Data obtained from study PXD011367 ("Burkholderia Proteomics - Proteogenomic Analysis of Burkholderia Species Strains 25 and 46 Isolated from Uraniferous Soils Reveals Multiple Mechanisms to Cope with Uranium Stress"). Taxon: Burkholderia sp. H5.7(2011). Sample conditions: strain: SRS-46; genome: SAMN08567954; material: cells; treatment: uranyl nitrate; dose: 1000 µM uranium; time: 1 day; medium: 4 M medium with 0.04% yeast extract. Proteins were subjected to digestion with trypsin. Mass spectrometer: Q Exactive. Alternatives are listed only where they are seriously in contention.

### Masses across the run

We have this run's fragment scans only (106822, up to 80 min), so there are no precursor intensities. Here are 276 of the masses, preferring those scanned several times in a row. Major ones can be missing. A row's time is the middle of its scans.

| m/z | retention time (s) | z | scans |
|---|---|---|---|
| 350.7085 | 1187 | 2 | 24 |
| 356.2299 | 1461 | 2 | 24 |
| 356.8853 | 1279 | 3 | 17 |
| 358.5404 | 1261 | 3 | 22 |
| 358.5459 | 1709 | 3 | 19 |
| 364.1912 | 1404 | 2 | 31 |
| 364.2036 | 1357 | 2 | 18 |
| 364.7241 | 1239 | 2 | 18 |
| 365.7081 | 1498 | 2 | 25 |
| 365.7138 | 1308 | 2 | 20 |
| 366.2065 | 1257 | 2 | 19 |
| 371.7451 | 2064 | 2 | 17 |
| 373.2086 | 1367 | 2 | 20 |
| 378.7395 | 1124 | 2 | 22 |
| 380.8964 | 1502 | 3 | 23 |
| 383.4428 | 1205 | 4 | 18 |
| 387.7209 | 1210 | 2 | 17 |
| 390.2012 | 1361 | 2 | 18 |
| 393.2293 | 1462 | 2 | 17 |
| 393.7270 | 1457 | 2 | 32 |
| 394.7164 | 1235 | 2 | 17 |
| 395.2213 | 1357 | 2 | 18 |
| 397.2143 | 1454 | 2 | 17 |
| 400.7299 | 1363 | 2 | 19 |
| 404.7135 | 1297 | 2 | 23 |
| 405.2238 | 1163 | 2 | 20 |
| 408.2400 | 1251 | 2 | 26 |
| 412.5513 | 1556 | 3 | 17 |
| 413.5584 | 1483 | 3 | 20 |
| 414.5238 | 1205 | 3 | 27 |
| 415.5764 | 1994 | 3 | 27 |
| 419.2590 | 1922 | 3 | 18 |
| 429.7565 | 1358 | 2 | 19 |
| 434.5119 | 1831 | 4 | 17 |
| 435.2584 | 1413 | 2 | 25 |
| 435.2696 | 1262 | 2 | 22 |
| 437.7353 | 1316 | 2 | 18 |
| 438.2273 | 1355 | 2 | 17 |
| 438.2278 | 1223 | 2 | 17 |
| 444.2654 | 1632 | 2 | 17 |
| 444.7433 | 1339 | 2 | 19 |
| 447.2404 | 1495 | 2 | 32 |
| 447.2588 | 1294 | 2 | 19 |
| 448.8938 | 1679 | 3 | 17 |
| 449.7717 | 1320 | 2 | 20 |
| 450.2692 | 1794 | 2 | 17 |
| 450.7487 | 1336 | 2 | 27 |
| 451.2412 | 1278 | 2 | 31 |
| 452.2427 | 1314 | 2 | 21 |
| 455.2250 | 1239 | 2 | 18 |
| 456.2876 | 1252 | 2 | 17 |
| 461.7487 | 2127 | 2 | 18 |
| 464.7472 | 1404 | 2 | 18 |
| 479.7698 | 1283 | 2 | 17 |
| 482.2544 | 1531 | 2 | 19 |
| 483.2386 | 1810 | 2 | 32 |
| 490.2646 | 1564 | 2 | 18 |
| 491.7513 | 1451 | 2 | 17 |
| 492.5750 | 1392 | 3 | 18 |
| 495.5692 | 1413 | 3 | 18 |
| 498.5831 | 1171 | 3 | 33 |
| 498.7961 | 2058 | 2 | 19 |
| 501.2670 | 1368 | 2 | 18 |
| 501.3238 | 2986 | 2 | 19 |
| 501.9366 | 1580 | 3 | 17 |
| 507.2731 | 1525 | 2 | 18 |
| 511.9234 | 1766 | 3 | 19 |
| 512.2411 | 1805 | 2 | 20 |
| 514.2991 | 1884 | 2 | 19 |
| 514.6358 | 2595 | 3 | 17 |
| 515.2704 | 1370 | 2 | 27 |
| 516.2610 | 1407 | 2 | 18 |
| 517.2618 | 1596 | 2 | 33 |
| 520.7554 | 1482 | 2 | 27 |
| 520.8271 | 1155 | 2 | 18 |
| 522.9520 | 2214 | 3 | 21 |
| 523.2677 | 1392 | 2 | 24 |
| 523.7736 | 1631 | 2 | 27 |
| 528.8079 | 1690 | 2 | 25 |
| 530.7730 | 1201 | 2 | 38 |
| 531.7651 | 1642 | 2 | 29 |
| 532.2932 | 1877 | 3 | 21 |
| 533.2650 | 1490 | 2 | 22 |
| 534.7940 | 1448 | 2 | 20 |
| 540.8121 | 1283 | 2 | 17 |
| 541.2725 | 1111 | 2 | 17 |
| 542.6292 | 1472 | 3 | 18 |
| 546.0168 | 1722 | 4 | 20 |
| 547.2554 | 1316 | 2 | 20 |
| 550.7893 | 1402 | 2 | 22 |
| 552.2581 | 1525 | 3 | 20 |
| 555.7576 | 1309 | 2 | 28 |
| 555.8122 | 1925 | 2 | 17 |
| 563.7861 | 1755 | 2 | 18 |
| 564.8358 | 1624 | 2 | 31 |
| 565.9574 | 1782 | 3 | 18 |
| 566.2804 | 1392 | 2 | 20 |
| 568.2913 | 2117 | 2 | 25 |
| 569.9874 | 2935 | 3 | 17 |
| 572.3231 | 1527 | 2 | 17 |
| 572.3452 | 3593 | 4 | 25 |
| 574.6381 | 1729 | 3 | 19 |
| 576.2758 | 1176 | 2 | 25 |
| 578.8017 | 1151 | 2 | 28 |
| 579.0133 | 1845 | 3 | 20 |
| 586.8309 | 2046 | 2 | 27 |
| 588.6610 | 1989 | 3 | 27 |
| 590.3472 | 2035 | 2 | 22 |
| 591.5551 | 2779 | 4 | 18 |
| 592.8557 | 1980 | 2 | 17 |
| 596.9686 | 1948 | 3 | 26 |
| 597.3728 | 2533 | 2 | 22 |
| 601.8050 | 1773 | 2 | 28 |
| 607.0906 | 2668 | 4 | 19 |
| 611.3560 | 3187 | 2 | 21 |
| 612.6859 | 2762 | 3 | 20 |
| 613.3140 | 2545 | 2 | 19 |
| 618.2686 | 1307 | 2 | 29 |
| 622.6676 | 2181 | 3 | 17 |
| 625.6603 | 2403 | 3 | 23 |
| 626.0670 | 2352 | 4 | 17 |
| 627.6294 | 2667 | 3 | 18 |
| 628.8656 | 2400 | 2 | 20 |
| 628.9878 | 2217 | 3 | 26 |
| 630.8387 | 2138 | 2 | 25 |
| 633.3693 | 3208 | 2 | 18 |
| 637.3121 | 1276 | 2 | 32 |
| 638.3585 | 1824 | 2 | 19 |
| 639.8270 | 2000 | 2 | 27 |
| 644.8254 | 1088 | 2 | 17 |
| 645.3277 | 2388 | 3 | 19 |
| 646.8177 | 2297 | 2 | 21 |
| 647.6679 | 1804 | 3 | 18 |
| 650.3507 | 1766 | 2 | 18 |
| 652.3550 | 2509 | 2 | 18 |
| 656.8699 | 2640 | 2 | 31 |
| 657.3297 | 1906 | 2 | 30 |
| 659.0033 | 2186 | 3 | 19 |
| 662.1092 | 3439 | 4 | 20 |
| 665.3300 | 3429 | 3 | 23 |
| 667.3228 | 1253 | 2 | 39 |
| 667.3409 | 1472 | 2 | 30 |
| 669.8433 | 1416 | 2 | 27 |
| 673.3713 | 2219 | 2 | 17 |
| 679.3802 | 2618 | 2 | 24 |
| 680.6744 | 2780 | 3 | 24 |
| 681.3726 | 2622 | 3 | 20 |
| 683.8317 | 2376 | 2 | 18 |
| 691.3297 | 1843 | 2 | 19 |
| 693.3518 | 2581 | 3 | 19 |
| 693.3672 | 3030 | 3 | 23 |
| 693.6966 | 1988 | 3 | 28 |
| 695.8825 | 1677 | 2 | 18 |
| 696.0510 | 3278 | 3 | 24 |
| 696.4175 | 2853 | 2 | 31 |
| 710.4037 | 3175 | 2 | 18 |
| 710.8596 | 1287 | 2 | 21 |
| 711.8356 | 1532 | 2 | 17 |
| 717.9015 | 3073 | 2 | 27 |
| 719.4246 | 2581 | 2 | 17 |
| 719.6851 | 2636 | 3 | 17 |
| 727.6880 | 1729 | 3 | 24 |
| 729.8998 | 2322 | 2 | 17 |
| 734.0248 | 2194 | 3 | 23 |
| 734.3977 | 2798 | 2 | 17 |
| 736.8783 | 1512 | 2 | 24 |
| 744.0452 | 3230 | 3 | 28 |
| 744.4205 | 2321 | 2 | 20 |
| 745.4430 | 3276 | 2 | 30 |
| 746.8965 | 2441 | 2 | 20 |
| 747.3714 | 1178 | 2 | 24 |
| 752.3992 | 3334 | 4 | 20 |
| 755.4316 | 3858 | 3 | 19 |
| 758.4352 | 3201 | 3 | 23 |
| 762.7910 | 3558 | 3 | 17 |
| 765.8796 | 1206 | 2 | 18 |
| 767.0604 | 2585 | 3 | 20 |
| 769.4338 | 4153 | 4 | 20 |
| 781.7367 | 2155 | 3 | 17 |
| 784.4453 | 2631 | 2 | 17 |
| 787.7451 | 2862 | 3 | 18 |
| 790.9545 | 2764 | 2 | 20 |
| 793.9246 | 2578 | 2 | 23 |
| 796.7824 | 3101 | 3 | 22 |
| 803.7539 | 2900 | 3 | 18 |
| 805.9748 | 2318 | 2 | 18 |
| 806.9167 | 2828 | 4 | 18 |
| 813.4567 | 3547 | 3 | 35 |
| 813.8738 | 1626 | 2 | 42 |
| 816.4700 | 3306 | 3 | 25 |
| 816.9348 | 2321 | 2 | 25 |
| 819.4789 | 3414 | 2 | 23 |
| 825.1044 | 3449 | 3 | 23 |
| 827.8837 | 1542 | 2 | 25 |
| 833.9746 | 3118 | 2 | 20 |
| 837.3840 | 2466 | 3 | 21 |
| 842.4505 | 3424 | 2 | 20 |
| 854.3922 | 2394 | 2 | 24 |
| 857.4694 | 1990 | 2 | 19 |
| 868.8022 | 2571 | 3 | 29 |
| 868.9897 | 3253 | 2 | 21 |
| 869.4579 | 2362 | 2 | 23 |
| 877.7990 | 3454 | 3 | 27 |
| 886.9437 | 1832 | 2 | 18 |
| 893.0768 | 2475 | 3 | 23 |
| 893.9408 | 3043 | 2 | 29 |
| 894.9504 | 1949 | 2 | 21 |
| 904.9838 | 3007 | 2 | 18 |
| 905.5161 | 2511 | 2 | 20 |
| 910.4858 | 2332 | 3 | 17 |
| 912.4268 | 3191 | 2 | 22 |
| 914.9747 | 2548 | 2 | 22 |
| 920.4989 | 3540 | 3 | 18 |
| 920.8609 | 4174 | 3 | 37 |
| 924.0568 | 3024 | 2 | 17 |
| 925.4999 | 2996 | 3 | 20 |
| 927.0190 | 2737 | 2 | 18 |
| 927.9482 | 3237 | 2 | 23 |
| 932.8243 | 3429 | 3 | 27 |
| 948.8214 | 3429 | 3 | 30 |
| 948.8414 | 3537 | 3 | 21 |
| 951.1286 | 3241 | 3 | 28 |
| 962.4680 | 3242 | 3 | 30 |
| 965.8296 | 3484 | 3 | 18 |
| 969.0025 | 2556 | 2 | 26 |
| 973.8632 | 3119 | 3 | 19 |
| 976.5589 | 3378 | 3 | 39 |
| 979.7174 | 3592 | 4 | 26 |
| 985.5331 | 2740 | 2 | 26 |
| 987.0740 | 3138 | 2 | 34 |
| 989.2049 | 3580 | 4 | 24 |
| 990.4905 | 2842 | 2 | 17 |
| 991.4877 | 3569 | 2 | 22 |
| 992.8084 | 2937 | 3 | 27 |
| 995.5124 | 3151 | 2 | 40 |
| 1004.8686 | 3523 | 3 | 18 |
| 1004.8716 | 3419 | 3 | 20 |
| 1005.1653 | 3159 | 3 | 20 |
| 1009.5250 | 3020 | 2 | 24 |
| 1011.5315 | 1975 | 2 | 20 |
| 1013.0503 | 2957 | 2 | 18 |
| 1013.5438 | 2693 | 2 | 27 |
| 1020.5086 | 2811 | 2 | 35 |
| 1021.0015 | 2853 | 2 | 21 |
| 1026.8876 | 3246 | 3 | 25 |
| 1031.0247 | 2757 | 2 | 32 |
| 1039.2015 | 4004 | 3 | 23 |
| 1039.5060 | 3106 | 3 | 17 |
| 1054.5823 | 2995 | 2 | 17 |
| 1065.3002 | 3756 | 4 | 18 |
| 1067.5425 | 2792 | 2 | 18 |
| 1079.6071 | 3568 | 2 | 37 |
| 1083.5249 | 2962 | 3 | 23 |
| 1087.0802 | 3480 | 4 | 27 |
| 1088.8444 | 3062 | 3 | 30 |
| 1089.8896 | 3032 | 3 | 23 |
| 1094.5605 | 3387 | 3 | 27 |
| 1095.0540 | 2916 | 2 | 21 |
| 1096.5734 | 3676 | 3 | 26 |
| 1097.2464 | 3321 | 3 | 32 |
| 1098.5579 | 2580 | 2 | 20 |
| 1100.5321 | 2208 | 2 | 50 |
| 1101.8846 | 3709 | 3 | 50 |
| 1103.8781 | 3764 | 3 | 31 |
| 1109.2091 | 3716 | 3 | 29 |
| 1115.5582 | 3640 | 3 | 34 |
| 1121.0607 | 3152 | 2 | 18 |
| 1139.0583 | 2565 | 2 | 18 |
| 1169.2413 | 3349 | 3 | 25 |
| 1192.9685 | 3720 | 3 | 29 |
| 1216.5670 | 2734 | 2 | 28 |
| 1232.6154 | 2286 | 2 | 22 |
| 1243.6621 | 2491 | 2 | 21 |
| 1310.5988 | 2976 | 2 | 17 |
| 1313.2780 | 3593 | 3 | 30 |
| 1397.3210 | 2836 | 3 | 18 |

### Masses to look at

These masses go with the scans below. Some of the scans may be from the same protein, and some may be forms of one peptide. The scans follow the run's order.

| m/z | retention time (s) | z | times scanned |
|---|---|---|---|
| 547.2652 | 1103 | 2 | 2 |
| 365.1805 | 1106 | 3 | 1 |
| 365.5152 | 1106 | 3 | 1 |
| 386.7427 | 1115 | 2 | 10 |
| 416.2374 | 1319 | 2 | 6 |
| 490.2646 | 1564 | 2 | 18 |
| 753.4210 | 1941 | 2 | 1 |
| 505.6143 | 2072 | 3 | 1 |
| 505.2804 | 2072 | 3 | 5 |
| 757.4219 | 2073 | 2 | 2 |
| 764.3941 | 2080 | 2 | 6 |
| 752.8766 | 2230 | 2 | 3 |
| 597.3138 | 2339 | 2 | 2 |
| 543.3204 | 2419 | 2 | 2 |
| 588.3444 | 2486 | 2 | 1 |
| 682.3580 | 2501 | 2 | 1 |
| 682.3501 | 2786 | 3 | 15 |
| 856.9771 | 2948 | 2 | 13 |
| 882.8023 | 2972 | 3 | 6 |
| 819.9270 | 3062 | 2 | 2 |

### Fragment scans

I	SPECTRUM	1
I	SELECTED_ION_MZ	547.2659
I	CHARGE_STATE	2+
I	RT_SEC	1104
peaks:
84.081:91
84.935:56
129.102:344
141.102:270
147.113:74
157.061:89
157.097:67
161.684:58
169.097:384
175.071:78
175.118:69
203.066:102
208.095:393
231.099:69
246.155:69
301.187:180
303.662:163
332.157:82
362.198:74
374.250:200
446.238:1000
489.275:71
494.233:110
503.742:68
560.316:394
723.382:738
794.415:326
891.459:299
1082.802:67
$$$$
Best hit: SDPAYADKAR
Confidence in the match: 99%
Next best: none
From: a variant or close relative of Glycolate oxidase iron-sulfur subunit (CO711_36975, A0ABM6P6I4, Burkholderia cepacia)
Fragment assignments:
| m/z | ion |
|---|---|
| 84.08 | K-NH3 immonium |
| 141.10 | internal-PA-CO |
| 169.10 | internal-PA |
| 175.07 | a2 |
| 175.12 | y1 |
| 203.07 | b2 |
| 246.16 | y2 |
| 332.16 | internal-PAY |
| 362.20 | y6++ |
| 374.25 | y3 |
| 446.24 | y8++ |
| 489.28 | y4 |
| 503.74 | y9++ |
| 560.32 | y5 |
| 723.38 | y6 |
| 794.42 | y7 |
| 891.46 | y8 |

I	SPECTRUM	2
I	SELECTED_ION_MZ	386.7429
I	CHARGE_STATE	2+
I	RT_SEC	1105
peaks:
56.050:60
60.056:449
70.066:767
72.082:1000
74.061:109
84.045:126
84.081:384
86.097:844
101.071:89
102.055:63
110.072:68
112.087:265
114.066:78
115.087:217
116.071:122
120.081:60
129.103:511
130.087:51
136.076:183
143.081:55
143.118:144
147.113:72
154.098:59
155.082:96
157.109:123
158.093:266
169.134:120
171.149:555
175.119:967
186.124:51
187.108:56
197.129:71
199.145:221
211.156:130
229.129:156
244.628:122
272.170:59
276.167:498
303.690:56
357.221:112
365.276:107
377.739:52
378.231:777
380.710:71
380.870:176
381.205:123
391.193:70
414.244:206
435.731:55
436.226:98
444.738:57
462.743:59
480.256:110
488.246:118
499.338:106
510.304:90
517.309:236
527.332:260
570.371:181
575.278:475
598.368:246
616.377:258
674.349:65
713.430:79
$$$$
Best hit: RVSALAR
Confidence in the match: 98%
Next best: none
From: Glycolate oxidase iron-sulfur subunit (CO711_36975, A0ABM6P6I4, Burkholderia cepacia)
Fragment assignments:
| m/z | ion |
|---|---|
| 72.08 | V immonium |
| 86.10 | L/I immonium |
| 112.09 | R-NH3 immonium |
| 157.11 | y1-H2O |
| 158.09 | y1-NH3 |
| 175.12 | y1 |
| 229.13 | y2-NH3 |
| 377.74 | prec-H2O++ |
| 378.23 | prec-NH3++ |
| 414.24 | b4 |
| 499.34 | a5 |
| 510.30 | b5-NH3 |
| 517.31 | y5 |
| 527.33 | b5 |
| 570.37 | a6 |
| 598.37 | b6 |
| 616.38 | y6 |

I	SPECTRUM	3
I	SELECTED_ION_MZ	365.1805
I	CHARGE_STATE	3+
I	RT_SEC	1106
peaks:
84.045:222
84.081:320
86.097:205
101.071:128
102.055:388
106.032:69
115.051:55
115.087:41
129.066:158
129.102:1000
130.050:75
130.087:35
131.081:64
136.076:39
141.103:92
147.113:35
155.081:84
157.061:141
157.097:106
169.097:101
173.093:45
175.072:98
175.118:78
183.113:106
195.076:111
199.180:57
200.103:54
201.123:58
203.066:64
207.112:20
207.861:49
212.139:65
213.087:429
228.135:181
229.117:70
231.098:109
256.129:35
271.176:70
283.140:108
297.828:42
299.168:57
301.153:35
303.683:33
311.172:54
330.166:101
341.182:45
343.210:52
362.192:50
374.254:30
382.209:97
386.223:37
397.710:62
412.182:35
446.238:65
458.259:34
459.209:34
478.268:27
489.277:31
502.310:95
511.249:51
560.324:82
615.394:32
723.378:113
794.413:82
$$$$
The same neutral mass as scan 1, at another charge and at about the same time. Recurring here: that scan's b2, y1, y3, y4, y6, y6++, y7 and y8++.
Best hit: SDPAYADKAR
Confidence in the match: 90%
Next best: none
From: a variant or close relative of Glycolate oxidase iron-sulfur subunit (CO711_36975, A0ABM6P6I4, Burkholderia cepacia)
Fragment assignments:
| m/z | ion |
|---|---|
| 84.08 | K-NH3 immonium |
| 136.08 | Y immonium |
| 175.07 | a2 |
| 175.12 | y1 |
| 203.07 | b2 |
| 297.83 | y8+++ |
| 362.19 | y6++ |
| 374.25 | y3 |
| 397.71 | y7++ |
| 446.24 | y8++ |
| 489.28 | y4 |
| 723.38 | y6 |
| 794.41 | y7 |

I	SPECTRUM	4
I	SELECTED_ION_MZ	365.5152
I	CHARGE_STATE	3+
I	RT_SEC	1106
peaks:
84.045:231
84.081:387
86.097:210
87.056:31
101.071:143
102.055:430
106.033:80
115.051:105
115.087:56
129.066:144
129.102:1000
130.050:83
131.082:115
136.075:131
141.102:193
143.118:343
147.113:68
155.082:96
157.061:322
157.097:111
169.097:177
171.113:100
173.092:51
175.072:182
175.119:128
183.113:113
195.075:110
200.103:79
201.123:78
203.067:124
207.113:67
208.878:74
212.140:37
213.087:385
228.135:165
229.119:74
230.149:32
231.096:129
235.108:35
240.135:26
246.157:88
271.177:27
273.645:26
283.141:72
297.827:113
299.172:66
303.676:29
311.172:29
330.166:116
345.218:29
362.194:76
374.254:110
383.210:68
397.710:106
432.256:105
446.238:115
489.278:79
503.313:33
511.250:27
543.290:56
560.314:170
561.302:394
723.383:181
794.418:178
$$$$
Best hit: SDPAYADKAR selected as M+1
Confidence in the match: 99%
Next best: none
From: a variant or close relative of Glycolate oxidase iron-sulfur subunit (CO711_36975, A0ABM6P6I4, Burkholderia cepacia)
Fragment assignments:
| m/z | ion |
|---|---|
| 84.08 | K-NH3 immonium |
| 136.08 | Y immonium |
| 175.07 | a2 |
| 175.12 | y1 |
| 203.07 | b2 |
| 246.16 | y2 |
| 297.83 | y8+++ |
| 362.19 | y6++ |
| 374.25 | y3 |
| 397.71 | y7++ |
| 446.24 | y8++ |
| 489.28 | y4 |
| 543.29 | y5-NH3 |
| 560.31 | y5 |
| 723.38 | y6 |
| 794.42 | y7 |

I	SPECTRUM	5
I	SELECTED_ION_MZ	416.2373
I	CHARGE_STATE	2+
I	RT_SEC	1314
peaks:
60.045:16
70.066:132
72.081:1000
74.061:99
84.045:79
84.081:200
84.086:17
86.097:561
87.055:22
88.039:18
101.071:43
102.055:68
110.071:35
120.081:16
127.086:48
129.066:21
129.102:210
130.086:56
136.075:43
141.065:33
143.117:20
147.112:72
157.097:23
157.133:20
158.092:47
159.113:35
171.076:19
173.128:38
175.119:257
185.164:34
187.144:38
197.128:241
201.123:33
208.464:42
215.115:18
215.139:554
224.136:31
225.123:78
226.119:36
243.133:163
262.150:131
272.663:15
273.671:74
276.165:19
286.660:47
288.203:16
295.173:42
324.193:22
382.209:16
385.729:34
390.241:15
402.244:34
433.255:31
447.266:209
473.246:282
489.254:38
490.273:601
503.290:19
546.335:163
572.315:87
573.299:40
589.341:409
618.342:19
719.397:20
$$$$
Best hit: ELVGK[+43.0058]SR
Confidence in the match: 90%
Next best: none
From: Lipoprotein (VL15_29265, A0A0J5WJR9, Burkholderia cepacia)
Fragment assignments:
| m/z | ion |
|---|---|
| 60.05 | S immonium |
| 72.08 | V immonium |
| 84.05 | E-H2O immonium |
| 86.10 | L/I immonium |
| 102.06 | a1 |
| 129.10 | internal-VG-CO |
| 157.10 | internal-VG |
| 158.09 | y1-NH3 |
| 175.12 | y1 |
| 215.14 | a2 |
| 225.12 | b2-H2O |
| 243.13 | b2 |
| 262.15 | y2 |
| 286.66 | y5-NH3++ |
| 295.17 | y5++ |
| 324.19 | b3-H2O |
| 433.26 | y3 |
| 473.25 | y4-NH3 |
| 490.27 | y4 |
| 572.32 | y5-NH3 |
| 589.34 | y5 |

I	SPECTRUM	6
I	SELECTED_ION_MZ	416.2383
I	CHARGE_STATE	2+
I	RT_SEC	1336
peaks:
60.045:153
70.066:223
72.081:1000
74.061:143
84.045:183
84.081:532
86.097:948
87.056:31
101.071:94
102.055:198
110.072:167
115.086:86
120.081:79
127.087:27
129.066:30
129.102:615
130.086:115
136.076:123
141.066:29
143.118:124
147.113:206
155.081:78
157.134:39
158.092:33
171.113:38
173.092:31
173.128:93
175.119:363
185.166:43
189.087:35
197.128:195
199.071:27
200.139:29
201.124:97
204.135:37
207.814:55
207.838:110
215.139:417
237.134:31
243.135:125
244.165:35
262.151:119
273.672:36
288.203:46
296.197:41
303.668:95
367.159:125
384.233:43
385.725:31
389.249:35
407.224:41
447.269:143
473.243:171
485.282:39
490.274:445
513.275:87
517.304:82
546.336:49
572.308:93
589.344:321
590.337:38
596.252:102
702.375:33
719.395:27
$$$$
The same precursor as scan 5 and at about the same time. Recurring here: that scan's b2, y1, y2, y4 and y5.
Best hit: ELVGK[+43.0058]SR
Confidence in the match: 90%
Next best: none
From: Lipoprotein (VL15_29265, A0A0J5WJR9, Burkholderia cepacia)
Fragment assignments:
| m/z | ion |
|---|---|
| 60.05 | S immonium |
| 72.08 | V immonium |
| 84.05 | E-H2O immonium |
| 86.10 | L/I immonium |
| 102.06 | a1 |
| 158.09 | y1-NH3 |
| 175.12 | y1 |
| 215.14 | a2 |
| 243.14 | b2 |
| 262.15 | y2 |
| 473.24 | y4-NH3 |
| 490.27 | y4 |
| 589.34 | y5 |

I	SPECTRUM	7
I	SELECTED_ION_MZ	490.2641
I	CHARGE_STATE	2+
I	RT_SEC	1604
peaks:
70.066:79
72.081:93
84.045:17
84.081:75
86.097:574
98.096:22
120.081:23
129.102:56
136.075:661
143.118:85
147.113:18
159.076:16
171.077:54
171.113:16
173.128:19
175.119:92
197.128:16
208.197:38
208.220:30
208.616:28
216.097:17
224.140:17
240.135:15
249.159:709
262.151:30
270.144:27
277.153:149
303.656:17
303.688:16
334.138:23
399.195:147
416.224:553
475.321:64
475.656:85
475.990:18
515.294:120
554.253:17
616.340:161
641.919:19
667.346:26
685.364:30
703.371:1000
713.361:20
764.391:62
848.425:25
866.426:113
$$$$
Best hit: LYSTVPGSR
Confidence in the match: 99%
Next best: none
From: Lipoprotein (VL15_29265, A0A0J5WJR9, Burkholderia cepacia)
Fragment assignments:
| m/z | ion |
|---|---|
| 70.07 | P immonium |
| 72.08 | V immonium |
| 86.10 | L/I immonium |
| 136.08 | Y immonium |
| 175.12 | y1 |
| 197.13 | internal-VP |
| 208.62 | y4++ |
| 249.16 | a2 |
| 262.15 | y2 |
| 277.15 | b2 |
| 399.20 | y4-NH3 |
| 416.22 | y4 |
| 515.29 | y5 |
| 616.34 | y6 |
| 685.36 | y7-H2O |
| 703.37 | y7 |
| 848.43 | y8-H2O |

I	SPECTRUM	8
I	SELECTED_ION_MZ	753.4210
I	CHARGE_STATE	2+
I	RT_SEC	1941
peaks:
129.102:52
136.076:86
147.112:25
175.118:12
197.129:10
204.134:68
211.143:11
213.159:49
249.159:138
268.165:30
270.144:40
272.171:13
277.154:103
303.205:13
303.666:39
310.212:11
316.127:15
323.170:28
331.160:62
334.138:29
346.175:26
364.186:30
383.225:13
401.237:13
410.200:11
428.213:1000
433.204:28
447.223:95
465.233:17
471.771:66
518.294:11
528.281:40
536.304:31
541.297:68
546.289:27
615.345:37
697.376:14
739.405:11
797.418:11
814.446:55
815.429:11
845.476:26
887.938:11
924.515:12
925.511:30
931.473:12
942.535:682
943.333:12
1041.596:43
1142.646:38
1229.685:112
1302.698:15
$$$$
Relative to scan 7, the neutral mass is about 526.31 Da heavier. Shared peaks include scan 7's b2. Shifted by that mass, divided by the ion's charge: scan 7's y4 to 942.54 (y9 here), y4++ to 471.77 (y9++ here), y5 to 1041.60 (y10 here), y6 to 1142.65 (y11 here), y7 to 1229.69 (y12 here).
Best hit: LYSTVPGSRELVGK
Confidence in the match: 99%
Next best: none
From: Lipoprotein (VL15_29265, A0A0J5WJR9, Burkholderia cepacia)
Fragment assignments:
| m/z | ion |
|---|---|
| 129.10 | y1-H2O |
| 136.08 | Y immonium |
| 147.11 | y1 |
| 197.13 | internal-VP |
| 204.13 | y2 |
| 213.16 | internal-LV |
| 249.16 | a2 |
| 277.15 | b2 |
| 303.21 | y3 |
| 346.18 | b3-H2O |
| 364.19 | b3 |
| 447.22 | b4-H2O |
| 465.23 | b4 |
| 471.77 | y9++ |
| 546.29 | b5-H2O |
| 615.35 | y12++ |
| 845.48 | y8 |
| 924.52 | y9-H2O |
| 925.51 | y9-NH3 |
| 942.54 | y9 |
| 1041.60 | y10 |
| 1142.65 | y11 |
| 1229.69 | y12 |
| 1302.70 | b12 |

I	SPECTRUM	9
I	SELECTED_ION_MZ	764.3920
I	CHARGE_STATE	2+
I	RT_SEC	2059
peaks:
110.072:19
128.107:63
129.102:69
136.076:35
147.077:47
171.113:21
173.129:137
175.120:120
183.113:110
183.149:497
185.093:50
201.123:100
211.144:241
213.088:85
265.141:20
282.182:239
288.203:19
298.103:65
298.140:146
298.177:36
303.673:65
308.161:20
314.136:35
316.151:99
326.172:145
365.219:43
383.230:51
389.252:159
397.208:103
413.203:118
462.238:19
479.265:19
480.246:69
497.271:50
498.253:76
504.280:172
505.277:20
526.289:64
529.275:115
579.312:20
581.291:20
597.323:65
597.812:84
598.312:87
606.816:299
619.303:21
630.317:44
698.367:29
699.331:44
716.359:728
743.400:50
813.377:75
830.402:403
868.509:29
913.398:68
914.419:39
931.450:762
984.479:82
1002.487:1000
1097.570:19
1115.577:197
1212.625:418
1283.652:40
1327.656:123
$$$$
Best hit: VTDPIATNPDDTLR
Confidence in the match: 99%
Next best: none
From: HAD-IB family hydrolase (CO711_12135, A0ABN5CUI1, Burkholderia cepacia)
Fragment assignments:
| m/z | ion |
|---|---|
| 173.13 | a2 |
| 175.12 | y1 |
| 183.11 | b2-H2O |
| 183.15 | internal-PI-CO |
| 185.09 | internal-DP-CO |
| 201.12 | b2 |
| 211.14 | internal-PI |
| 213.09 | internal-DP |
| 282.18 | internal-PIA |
| 288.20 | y2 |
| 298.14 | b3-H2O |
| 314.14 | internal-TDP |
| 316.15 | b3 |
| 326.17 | internal-DPI |
| 383.23 | internal-PIAT |
| 389.25 | y3 |
| 397.21 | internal-DPIA |
| 413.20 | b4 |
| 497.27 | internal-PIATN |
| 504.28 | y4 |
| 526.29 | b5 |
| 579.31 | b6-H2O |
| 597.32 | b6 |
| 597.81 | y11-H2O++ |
| 598.31 | y11-H2O++ isotope |
| 606.82 | y11++ |
| 619.30 | y5 |
| 698.37 | b7 |
| 699.33 | y6-NH3 |
| 716.36 | y6 |
| 813.38 | y7-NH3 |
| 830.40 | y7 |
| 914.42 | y8-NH3 |
| 931.45 | y8 |
| 984.48 | y9-H2O |
| 1002.49 | y9 |
| 1097.57 | y10-H2O |
| 1115.58 | y10 |
| 1212.63 | y11 |
| 1327.66 | y12 |

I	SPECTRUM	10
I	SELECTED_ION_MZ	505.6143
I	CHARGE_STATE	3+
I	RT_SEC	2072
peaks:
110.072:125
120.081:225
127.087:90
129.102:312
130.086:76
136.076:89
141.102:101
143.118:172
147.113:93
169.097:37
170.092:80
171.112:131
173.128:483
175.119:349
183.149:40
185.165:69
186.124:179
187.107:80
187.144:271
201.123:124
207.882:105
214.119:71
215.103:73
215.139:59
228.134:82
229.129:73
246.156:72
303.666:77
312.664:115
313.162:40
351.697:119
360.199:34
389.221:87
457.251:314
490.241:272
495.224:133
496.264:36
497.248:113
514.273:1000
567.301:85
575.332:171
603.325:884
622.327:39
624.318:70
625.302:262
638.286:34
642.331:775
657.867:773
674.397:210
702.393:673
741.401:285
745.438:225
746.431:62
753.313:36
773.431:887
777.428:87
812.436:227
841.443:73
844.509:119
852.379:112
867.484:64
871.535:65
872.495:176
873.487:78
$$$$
Best hit: RDFAIVAVQGPNAR selected as M+1
Confidence in the match: 99%
Next best: none
From: Aminomethyltransferase (gcvT, A0A0J5WT39, Burkholderia cepacia)
Fragment assignments:
| m/z | ion |
|---|---|
| 120.08 | F immonium |
| 143.12 | internal-VA-CO |
| 171.11 | internal-VA |
| 175.12 | y1 |
| 228.13 | internal-VQ |
| 229.13 | y4++ |
| 246.16 | y2 |
| 351.70 | b6++ |
| 360.20 | y3 |
| 457.25 | y4 |
| 490.24 | b4 |
| 497.25 | y5-NH3 |
| 514.27 | y5 |
| 575.33 | a5 |
| 603.33 | b5 |
| 625.30 | y6-NH3 |
| 642.33 | y6 |
| 674.40 | a6 |
| 702.39 | b6 |
| 741.40 | y7 |
| 745.44 | a7 |
| 773.43 | b7 |
| 812.44 | y8 |
| 844.51 | a8 |
| 872.50 | b8 |

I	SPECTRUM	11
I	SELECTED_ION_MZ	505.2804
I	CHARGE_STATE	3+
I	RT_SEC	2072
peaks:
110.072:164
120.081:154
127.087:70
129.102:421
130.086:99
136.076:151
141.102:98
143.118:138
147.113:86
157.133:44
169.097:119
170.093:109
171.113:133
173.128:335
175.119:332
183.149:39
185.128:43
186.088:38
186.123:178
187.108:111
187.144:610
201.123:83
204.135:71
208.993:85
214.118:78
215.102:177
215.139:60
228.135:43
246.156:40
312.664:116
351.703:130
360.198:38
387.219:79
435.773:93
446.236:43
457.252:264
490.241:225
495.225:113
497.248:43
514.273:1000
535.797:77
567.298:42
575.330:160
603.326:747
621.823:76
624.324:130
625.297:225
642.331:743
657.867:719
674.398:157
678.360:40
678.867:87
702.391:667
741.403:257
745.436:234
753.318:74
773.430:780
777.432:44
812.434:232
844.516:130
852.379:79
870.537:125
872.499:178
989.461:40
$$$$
Best hit: RDFAIVAVQGPNAR
Confidence in the match: 99%
Next best: none
From: Aminomethyltransferase (gcvT, A0A0J5WT39, Burkholderia cepacia)
Fragment assignments:
| m/z | ion |
|---|---|
| 120.08 | F immonium |
| 143.12 | internal-VA-CO |
| 157.13 | internal-AI-CO |
| 171.11 | internal-VA |
| 175.12 | y1 |
| 185.13 | internal-AI |
| 186.09 | internal-QG |
| 228.14 | internal-VQ |
| 246.16 | y2 |
| 351.70 | b6++ |
| 360.20 | y3 |
| 387.22 | b7++ |
| 457.25 | y4 |
| 490.24 | b4 |
| 497.25 | y5-NH3 |
| 514.27 | y5 |
| 575.33 | a5 |
| 603.33 | b5 |
| 642.33 | y6 |
| 674.40 | a6 |
| 702.39 | b6 |
| 741.40 | y7 |
| 745.44 | a7 |
| 773.43 | b7 |
| 812.43 | y8 |
| 872.50 | b8 |

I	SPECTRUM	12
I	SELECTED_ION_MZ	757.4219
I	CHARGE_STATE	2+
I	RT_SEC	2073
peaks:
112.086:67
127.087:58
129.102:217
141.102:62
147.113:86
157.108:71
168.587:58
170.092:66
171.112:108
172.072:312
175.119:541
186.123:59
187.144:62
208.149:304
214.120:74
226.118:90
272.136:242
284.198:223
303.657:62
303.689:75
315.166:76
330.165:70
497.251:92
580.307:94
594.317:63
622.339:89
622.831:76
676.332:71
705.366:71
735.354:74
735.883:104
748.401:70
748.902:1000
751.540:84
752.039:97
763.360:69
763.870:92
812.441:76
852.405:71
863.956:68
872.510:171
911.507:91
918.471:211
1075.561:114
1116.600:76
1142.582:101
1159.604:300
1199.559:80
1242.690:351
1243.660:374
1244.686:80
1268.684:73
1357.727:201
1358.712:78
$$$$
The same neutral mass as scan 11, at another charge and at about the same time. Shared peaks include that scan's b8, y1 and y8.
Best hit: RDFAIVAVQGPNAR
Confidence in the match: 99%
Next best: none
From: Aminomethyltransferase (gcvT, A0A0J5WT39, Burkholderia cepacia)
Fragment assignments:
| m/z | ion |
|---|---|
| 112.09 | R-NH3 immonium |
| 157.11 | y1-H2O |
| 175.12 | y1 |
| 272.14 | b2 |
| 284.20 | internal-AIV |
| 497.25 | y5-NH3 |
| 748.40 | prec-H2O++ |
| 748.90 | prec-NH3++ |
| 812.44 | y8 |
| 872.51 | b8 |
| 911.51 | y9 |
| 1242.69 | y12 |
| 1268.68 | b12 |
| 1357.73 | y13 |

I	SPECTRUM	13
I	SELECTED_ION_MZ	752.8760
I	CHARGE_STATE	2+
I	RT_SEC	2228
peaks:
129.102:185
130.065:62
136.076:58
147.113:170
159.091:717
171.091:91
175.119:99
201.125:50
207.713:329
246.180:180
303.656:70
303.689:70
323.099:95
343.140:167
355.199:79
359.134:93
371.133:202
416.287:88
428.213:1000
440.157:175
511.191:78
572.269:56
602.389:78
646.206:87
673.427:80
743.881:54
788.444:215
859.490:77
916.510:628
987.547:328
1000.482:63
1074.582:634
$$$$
Best hit: ADGWSAGADASVAVVK selected as M+1
Confidence in the match: 90%
Next best: none
Fragment assignments:
| m/z | ion |
|---|---|
| 129.10 | y1-H2O |
| 147.11 | y1 |
| 159.09 | W immonium |
| 246.18 | y2 |
| 359.13 | internal-DGW |
| 416.29 | y4 |
| 602.39 | y6 |
| 673.43 | y7 |
| 788.44 | y8 |
| 859.49 | y9 |
| 916.51 | y10 |
| 987.55 | y11 |
| 1074.58 | y12 |

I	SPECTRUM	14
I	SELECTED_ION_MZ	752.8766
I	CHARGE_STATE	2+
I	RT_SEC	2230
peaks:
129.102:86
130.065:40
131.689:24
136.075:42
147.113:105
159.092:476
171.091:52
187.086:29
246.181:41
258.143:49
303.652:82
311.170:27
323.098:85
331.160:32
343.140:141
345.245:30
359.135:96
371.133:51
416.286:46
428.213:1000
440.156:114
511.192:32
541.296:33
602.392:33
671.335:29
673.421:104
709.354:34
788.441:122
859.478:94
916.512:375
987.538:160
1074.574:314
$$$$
Best hit: ADGWSAGADASVAVVK selected as M+1
Confidence in the match: 90%
Next best: none
Fragment assignments:
| m/z | ion |
|---|---|
| 129.10 | y1-H2O |
| 147.11 | y1 |
| 159.09 | W immonium |
| 246.18 | y2 |
| 258.14 | internal-ASV |
| 345.25 | y3 |
| 359.14 | internal-DGW |
| 416.29 | y4 |
| 602.39 | y6 |
| 673.42 | y7 |
| 788.44 | y8 |
| 859.48 | y9 |
| 916.51 | y10 |
| 987.54 | y11 |
| 1074.57 | y12 |

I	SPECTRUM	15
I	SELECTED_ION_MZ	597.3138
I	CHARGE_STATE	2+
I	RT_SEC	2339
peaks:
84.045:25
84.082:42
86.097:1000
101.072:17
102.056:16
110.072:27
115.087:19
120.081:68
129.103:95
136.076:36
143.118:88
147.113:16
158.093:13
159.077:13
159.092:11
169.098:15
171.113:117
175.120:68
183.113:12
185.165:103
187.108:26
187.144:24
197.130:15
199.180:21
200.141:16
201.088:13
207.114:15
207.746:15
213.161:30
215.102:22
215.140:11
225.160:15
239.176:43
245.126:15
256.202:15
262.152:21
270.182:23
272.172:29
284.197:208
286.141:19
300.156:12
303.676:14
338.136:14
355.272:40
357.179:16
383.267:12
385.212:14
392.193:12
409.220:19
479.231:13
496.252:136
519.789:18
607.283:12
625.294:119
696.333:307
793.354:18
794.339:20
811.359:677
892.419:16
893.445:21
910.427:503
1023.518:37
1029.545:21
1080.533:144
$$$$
Best hit: LGIVDAESFSR
Confidence in the match: 99%
Next best: none
From: HAD-IB family hydrolase (CO711_12135, A0ABN5CUI1, Burkholderia cepacia)
Fragment assignments:
| m/z | ion |
|---|---|
| 84.05 | E-H2O immonium |
| 86.10 | L/I immonium |
| 102.06 | E immonium |
| 120.08 | F immonium |
| 143.12 | a2 |
| 158.09 | y1-NH3 |
| 171.11 | b2 |
| 175.12 | y1 |
| 185.17 | internal-IV-CO |
| 187.11 | internal-VD-CO |
| 201.09 | internal-AE |
| 213.16 | internal-IV |
| 215.10 | internal-VD |
| 245.13 | y2-NH3 |
| 256.20 | a3 |
| 262.15 | y2 |
| 270.18 | internal-GIV |
| 284.20 | b3 |
| 286.14 | internal-VDA |
| 355.27 | a4 |
| 383.27 | b4 |
| 385.21 | internal-GIVD |
| 392.19 | y3-NH3 |
| 409.22 | y3 |
| 479.23 | y4-NH3 |
| 496.25 | y4 |
| 607.28 | y5-H2O |
| 625.29 | y5 |
| 696.33 | y6 |
| 793.35 | y7-H2O |
| 794.34 | y7-NH3 |
| 811.36 | y7 |
| 892.42 | y8-H2O |
| 910.43 | y8 |
| 1023.52 | y9 |
| 1080.53 | y10 |

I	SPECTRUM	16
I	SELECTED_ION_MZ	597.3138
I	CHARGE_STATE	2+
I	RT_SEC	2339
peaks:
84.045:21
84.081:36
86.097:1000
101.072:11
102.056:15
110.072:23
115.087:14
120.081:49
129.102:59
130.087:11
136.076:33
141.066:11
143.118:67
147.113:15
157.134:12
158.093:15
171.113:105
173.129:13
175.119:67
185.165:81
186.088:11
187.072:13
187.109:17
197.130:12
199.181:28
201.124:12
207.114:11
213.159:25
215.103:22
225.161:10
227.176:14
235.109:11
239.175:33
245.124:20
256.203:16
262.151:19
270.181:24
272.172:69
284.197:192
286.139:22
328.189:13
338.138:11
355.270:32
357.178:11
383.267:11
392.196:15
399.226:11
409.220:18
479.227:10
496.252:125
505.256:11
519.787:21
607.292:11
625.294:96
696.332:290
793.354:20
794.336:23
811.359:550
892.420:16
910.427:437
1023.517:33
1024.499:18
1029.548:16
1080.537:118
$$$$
The same precursor as scan 15 and at about the same time. The peaks in common include that scan's y3, y4, y5, y6, y7, y8, y9 and y10.
Best hit: LGIVDAESFSR
Confidence in the match: 99%
Next best: none
From: HAD-IB family hydrolase (CO711_12135, A0ABN5CUI1, Burkholderia cepacia)
Fragment assignments:
| m/z | ion |
|---|---|
| 84.05 | E-H2O immonium |
| 86.10 | L/I immonium |
| 102.06 | E immonium |
| 120.08 | F immonium |
| 143.12 | a2 |
| 158.09 | y1-NH3 |
| 171.11 | b2 |
| 175.12 | y1 |
| 185.17 | internal-IV-CO |
| 187.07 | internal-DA |
| 187.11 | internal-VD-CO |
| 207.11 | internal-SF-CO |
| 213.16 | internal-IV |
| 215.10 | internal-VD |
| 235.11 | internal-SF |
| 245.12 | y2-NH3 |
| 256.20 | a3 |
| 262.15 | y2 |
| 270.18 | internal-GIV |
| 284.20 | b3 |
| 286.14 | internal-VDA |
| 328.19 | internal-IVD |
| 355.27 | a4 |
| 383.27 | b4 |
| 392.20 | y3-NH3 |
| 399.23 | internal-IVDA |
| 409.22 | y3 |
| 479.23 | y4-NH3 |
| 496.25 | y4 |
| 625.29 | y5 |
| 696.33 | y6 |
| 793.35 | y7-H2O |
| 794.34 | y7-NH3 |
| 811.36 | y7 |
| 892.42 | y8-H2O |
| 910.43 | y8 |
| 1023.52 | y9 |
| 1080.54 | y10 |

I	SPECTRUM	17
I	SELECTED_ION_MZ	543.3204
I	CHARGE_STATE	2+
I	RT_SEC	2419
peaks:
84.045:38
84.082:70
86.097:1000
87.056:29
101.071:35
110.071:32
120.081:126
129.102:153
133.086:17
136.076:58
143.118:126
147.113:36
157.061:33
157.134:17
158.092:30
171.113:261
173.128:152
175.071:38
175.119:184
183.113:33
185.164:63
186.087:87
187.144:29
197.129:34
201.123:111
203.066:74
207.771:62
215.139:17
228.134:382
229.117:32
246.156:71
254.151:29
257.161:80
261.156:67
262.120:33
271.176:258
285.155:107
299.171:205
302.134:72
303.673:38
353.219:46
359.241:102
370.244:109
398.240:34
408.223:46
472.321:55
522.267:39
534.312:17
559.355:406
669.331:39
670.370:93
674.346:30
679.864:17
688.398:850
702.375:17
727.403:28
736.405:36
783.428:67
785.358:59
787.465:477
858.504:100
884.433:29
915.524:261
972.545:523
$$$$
Best hit: LGGAVEGILTR
Confidence in the match: 99%
Next best: none
From: a variant or close relative of Glycolate oxidase iron-sulfur subunit (CO711_36975, A0ABM6P6I4, Burkholderia cepacia)
Fragment assignments:
| m/z | ion |
|---|---|
| 84.05 | E-H2O immonium |
| 86.10 | L/I immonium |
| 143.12 | a2 |
| 158.09 | y1-NH3 |
| 171.11 | b2 |
| 175.12 | y1 |
| 186.09 | internal-GGA |
| 187.14 | internal-LT-CO |
| 197.13 | internal-LT-H2O |
| 201.12 | internal-VE-CO |
| 215.14 | internal-LT |
| 228.13 | b3 |
| 229.12 | internal-VE |
| 271.18 | y5-H2O++ |
| 285.16 | internal-GGAV |
| 299.17 | b4 |
| 370.24 | a5 |
| 398.24 | b5 |
| 534.31 | prec-H2O++ |
| 559.36 | y5 |
| 688.40 | y6 |
| 787.47 | y7 |
| 858.50 | y8 |
| 915.52 | y9 |
| 972.55 | y10 |

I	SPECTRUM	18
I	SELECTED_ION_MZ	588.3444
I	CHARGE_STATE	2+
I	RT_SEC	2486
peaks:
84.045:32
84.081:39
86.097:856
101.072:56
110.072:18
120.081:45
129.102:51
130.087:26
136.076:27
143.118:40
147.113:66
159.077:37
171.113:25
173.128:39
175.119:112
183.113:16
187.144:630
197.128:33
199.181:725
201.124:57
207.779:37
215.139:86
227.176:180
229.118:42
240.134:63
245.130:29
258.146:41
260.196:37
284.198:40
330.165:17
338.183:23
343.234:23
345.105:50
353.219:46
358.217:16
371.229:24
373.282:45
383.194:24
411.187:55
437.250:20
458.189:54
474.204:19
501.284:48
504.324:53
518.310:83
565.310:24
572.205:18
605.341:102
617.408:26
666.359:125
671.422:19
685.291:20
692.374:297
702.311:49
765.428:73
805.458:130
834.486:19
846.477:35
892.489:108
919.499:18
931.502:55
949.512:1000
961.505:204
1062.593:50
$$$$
Best hit: LIGSLSSPFVR
Confidence in the match: 99%
Next best: none
From: Glutathione S-transferase (WJ53_15805, A0AB73FTV7, Burkholderia ubonensis)
Fragment assignments:
| m/z | ion |
|---|---|
| 86.10 | L/I immonium |
| 120.08 | F immonium |
| 143.12 | internal-IG-CO |
| 171.11 | internal-IG |
| 173.13 | internal-SL-CO |
| 175.12 | y1 |
| 183.11 | internal-SL-H2O |
| 199.18 | a2 |
| 201.12 | internal-SL |
| 227.18 | b2 |
| 240.13 | internal-IGS-H2O |
| 245.13 | internal-PF |
| 258.15 | internal-IGS |
| 284.20 | b3 |
| 343.23 | a4 |
| 353.22 | b4-H2O |
| 371.23 | b4 |
| 501.28 | y4-NH3 |
| 518.31 | y4 |
| 605.34 | y5 |
| 692.37 | y6 |
| 805.46 | y7 |
| 892.49 | y8 |
| 931.50 | y9-H2O |
| 949.51 | y9 |
| 1062.59 | y10 |

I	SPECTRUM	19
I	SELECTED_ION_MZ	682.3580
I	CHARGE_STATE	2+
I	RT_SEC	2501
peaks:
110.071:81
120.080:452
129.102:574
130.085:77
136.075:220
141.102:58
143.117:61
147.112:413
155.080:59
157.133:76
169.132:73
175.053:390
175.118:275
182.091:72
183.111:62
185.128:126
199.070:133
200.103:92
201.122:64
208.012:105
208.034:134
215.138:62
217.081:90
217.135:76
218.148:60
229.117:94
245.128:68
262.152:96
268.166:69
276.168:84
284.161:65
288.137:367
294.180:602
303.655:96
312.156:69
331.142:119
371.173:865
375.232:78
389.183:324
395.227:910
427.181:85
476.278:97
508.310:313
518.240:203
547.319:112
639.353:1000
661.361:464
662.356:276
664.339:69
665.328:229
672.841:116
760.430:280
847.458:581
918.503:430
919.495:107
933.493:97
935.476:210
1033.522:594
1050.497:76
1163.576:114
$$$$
Best hit: QSIDASVNATLSR selected as M+2
Confidence in the match: 55%
Next best: Q[+0.9840]SIDASVNATLSR selected as M+1 (45%)
The extra dalton could be deamidation or an isotope peak.
From: Lipoprotein (VL15_29265, A0A0J5WJR9, Burkholderia cepacia)
Fragment assignments, assuming the first:
| m/z | ion |
|---|---|
| 175.12 | y1 |
| 199.07 | b2-NH3 |
| 245.13 | y2-NH3 |
| 262.15 | y2 |
| 312.16 | b3-NH3 |
| 375.23 | y3 |
| 427.18 | b4-NH3 |
| 476.28 | y4 |
| 547.32 | y5 |
| 661.36 | y6 |
| 672.84 | prec-NH3++ |
| 760.43 | y7 |
| 847.46 | y8 |
| 918.50 | y9 |
| 1033.52 | y10 |

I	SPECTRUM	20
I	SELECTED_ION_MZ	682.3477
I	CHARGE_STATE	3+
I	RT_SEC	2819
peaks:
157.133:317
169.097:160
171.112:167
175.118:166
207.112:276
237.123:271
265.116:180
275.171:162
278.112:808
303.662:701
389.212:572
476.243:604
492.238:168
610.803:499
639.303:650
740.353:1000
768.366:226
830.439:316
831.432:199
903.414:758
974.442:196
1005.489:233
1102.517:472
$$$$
Best hit: unassigned

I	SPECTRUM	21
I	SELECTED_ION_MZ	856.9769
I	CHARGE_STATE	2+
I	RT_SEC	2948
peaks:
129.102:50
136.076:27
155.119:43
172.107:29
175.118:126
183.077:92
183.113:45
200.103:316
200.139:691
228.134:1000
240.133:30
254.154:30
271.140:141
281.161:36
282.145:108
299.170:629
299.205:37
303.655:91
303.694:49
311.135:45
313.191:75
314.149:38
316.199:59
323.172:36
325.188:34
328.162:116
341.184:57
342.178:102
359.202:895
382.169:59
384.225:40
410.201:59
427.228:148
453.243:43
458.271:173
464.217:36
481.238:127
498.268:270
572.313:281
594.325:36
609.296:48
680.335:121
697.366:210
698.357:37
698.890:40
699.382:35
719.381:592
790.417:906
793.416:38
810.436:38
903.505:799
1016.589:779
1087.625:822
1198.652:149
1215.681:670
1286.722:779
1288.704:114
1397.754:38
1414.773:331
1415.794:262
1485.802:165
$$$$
Best hit: none found

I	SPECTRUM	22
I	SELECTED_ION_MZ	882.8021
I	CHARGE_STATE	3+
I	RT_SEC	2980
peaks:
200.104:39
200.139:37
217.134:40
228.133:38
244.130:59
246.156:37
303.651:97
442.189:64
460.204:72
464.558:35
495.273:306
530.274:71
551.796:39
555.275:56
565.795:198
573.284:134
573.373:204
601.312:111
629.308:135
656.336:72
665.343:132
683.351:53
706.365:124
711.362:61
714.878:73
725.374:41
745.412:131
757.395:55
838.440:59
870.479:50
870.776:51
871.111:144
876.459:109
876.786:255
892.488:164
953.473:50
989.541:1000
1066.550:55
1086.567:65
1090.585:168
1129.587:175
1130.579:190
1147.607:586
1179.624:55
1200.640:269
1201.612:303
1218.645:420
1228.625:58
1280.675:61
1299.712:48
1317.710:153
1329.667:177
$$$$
Best hit: AATSELKPFNAAQVAGTPFGDLTIAR
Confidence in the match: 99%
Next best: none
From: Aminomethyltransferase (gcvT, A0A0J5WT39, Burkholderia cepacia)
Fragment assignments:
| m/z | ion |
|---|---|
| 200.10 | internal-AQ |
| 200.14 | internal-QV-CO |
| 228.13 | internal-QV |
| 244.13 | b3 |
| 246.16 | y2 |
| 442.19 | b5-H2O |
| 460.20 | b5 |
| 495.27 | y9++ |
| 530.27 | b10++ |
| 555.28 | b6-H2O |
| 565.80 | b11++ |
| 573.28 | b6 |
| 573.37 | y5 |
| 601.31 | b12++ |
| 656.34 | b13-H2O++ |
| 665.34 | b13++ |
| 706.37 | b14-NH3++ |
| 714.88 | b14++ |
| 745.41 | y7 |
| 876.79 | prec-H2O+++ |
| 892.49 | y8 |
| 989.54 | y9 |
| 1090.59 | y10 |
| 1129.59 | y11-H2O |
| 1130.58 | b11 |
| 1147.61 | y11 |
| 1200.64 | y12-H2O |
| 1201.61 | b12 |
| 1218.65 | y12 |
| 1299.71 | y13-H2O |
| 1317.71 | y13 |
| 1329.67 | b13 |

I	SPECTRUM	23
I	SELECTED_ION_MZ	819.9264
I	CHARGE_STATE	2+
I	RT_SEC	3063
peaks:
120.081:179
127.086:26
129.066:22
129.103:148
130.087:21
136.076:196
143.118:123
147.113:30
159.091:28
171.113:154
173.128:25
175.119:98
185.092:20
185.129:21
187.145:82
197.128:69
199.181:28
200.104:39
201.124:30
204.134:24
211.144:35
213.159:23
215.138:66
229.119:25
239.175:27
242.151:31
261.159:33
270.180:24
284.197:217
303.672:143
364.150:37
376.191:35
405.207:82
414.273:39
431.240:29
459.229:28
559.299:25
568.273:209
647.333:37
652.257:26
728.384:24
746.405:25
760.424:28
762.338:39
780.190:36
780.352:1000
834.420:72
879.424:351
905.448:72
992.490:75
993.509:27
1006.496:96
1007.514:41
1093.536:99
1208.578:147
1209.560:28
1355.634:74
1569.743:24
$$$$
Best hit: GLLFDTLVPDYGGSGK
Confidence in the match: 99%
Next best: none
From: N-(5'-phosphoribosyl)anthranilate isomerase (trpF, A0A0J5WIQ9, Burkholderia cepacia)
Fragment assignments:
| m/z | ion |
|---|---|
| 120.08 | F immonium |
| 129.10 | y1-H2O |
| 130.09 | y1-NH3 |
| 136.08 | Y immonium |
| 143.12 | a2 |
| 147.11 | y1 |
| 171.11 | b2 |
| 187.15 | internal-TL-CO |
| 197.13 | internal-VP |
| 204.13 | y2 |
| 213.16 | internal-LV |
| 215.14 | internal-TL |
| 261.16 | internal-LF |
| 284.20 | b3 |
| 364.15 | internal-FDT |
| 405.21 | y5 |
| 568.27 | y6 |
| 647.33 | b6 |
| 760.42 | b7 |
| 762.34 | y8-H2O |
| 780.35 | y8 |
| 879.42 | y9 |
| 992.49 | y10 |
| 1093.54 | y11 |
| 1208.58 | y12 |
| 1355.63 | y13 |

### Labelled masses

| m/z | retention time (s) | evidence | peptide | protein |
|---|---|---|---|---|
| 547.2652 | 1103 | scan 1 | SDPAYADKAR | a variant or close relative of Glycolate oxidase iron-sulfur subunit (A0ABM6P6I4) |
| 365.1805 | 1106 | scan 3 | SDPAYADKAR | a variant or close relative of Glycolate oxidase iron-sulfur subunit (A0ABM6P6I4) |
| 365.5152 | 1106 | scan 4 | SDPAYADKAR selected as M+1 | a variant or close relative of Glycolate oxidase iron-sulfur subunit (A0ABM6P6I4) |
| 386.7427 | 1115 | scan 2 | RVSALAR | Glycolate oxidase iron-sulfur subunit (A0ABM6P6I4) |
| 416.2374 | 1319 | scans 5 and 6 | ELVGK[+43.0058]SR | Lipoprotein (A0A0J5WJR9) |
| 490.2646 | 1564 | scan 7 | LYSTVPGSR | Lipoprotein (A0A0J5WJR9) |
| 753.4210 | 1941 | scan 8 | LYSTVPGSRELVGK | Lipoprotein (A0A0J5WJR9) |
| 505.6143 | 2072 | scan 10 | RDFAIVAVQGPNAR selected as M+1 | gcvT |
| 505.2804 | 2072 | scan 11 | RDFAIVAVQGPNAR | gcvT |
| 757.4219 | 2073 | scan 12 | RDFAIVAVQGPNAR | gcvT |
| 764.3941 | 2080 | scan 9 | VTDPIATNPDDTLR | HAD-IB family hydrolase (A0ABN5CUI1) |
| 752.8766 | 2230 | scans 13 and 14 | ADGWSAGADASVAVVK selected as M+1 | - |
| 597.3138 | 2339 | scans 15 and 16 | LGIVDAESFSR | HAD-IB family hydrolase (A0ABN5CUI1) |
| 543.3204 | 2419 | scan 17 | LGGAVEGILTR | a variant or close relative of Glycolate oxidase iron-sulfur subunit (A0ABM6P6I4) |
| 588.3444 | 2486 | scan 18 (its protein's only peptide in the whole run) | LIGSLSSPFVR | Glutathione S-transferase (A0AB73FTV7) (rests on one peptide) |
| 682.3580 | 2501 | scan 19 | QSIDASVNATLSR selected as M+2 (uncertain) | Lipoprotein (A0A0J5WJR9) |
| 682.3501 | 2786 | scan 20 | unknown | - |
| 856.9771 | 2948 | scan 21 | unknown | - |
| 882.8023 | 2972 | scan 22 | AATSELKPFNAAQVAGTPFGDLTIAR | gcvT |
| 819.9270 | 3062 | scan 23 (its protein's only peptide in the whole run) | GLLFDTLVPDYGGSGK | trpF (rests on one peptide) |

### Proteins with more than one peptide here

- Scans 1, 2, 3, 4 and 17: 3 peptides of Glycolate oxidase iron-sulfur subunit (CO711_36975, A0ABM6P6I4, Burkholderia cepacia) or of its close relatives.
- Scans 5, 6, 7, 8 and 19: 4 peptides of Lipoprotein (VL15_29265, A0A0J5WJR9, Burkholderia cepacia). These scans cover residues 41-69 of its 194 residues.
- Scans 9, 15 and 16: 2 peptides of HAD-IB family hydrolase (CO711_12135, A0ABN5CUI1, Burkholderia cepacia). These scans cover residues 29-39 and 198-211 of its 225 residues.
- Scans 10, 11, 12 and 22: 2 peptides of Aminomethyltransferase (gcvT, A0A0J5WT39, Burkholderia cepacia). These scans cover residues 144-157 and 169-194 of its 372 residues.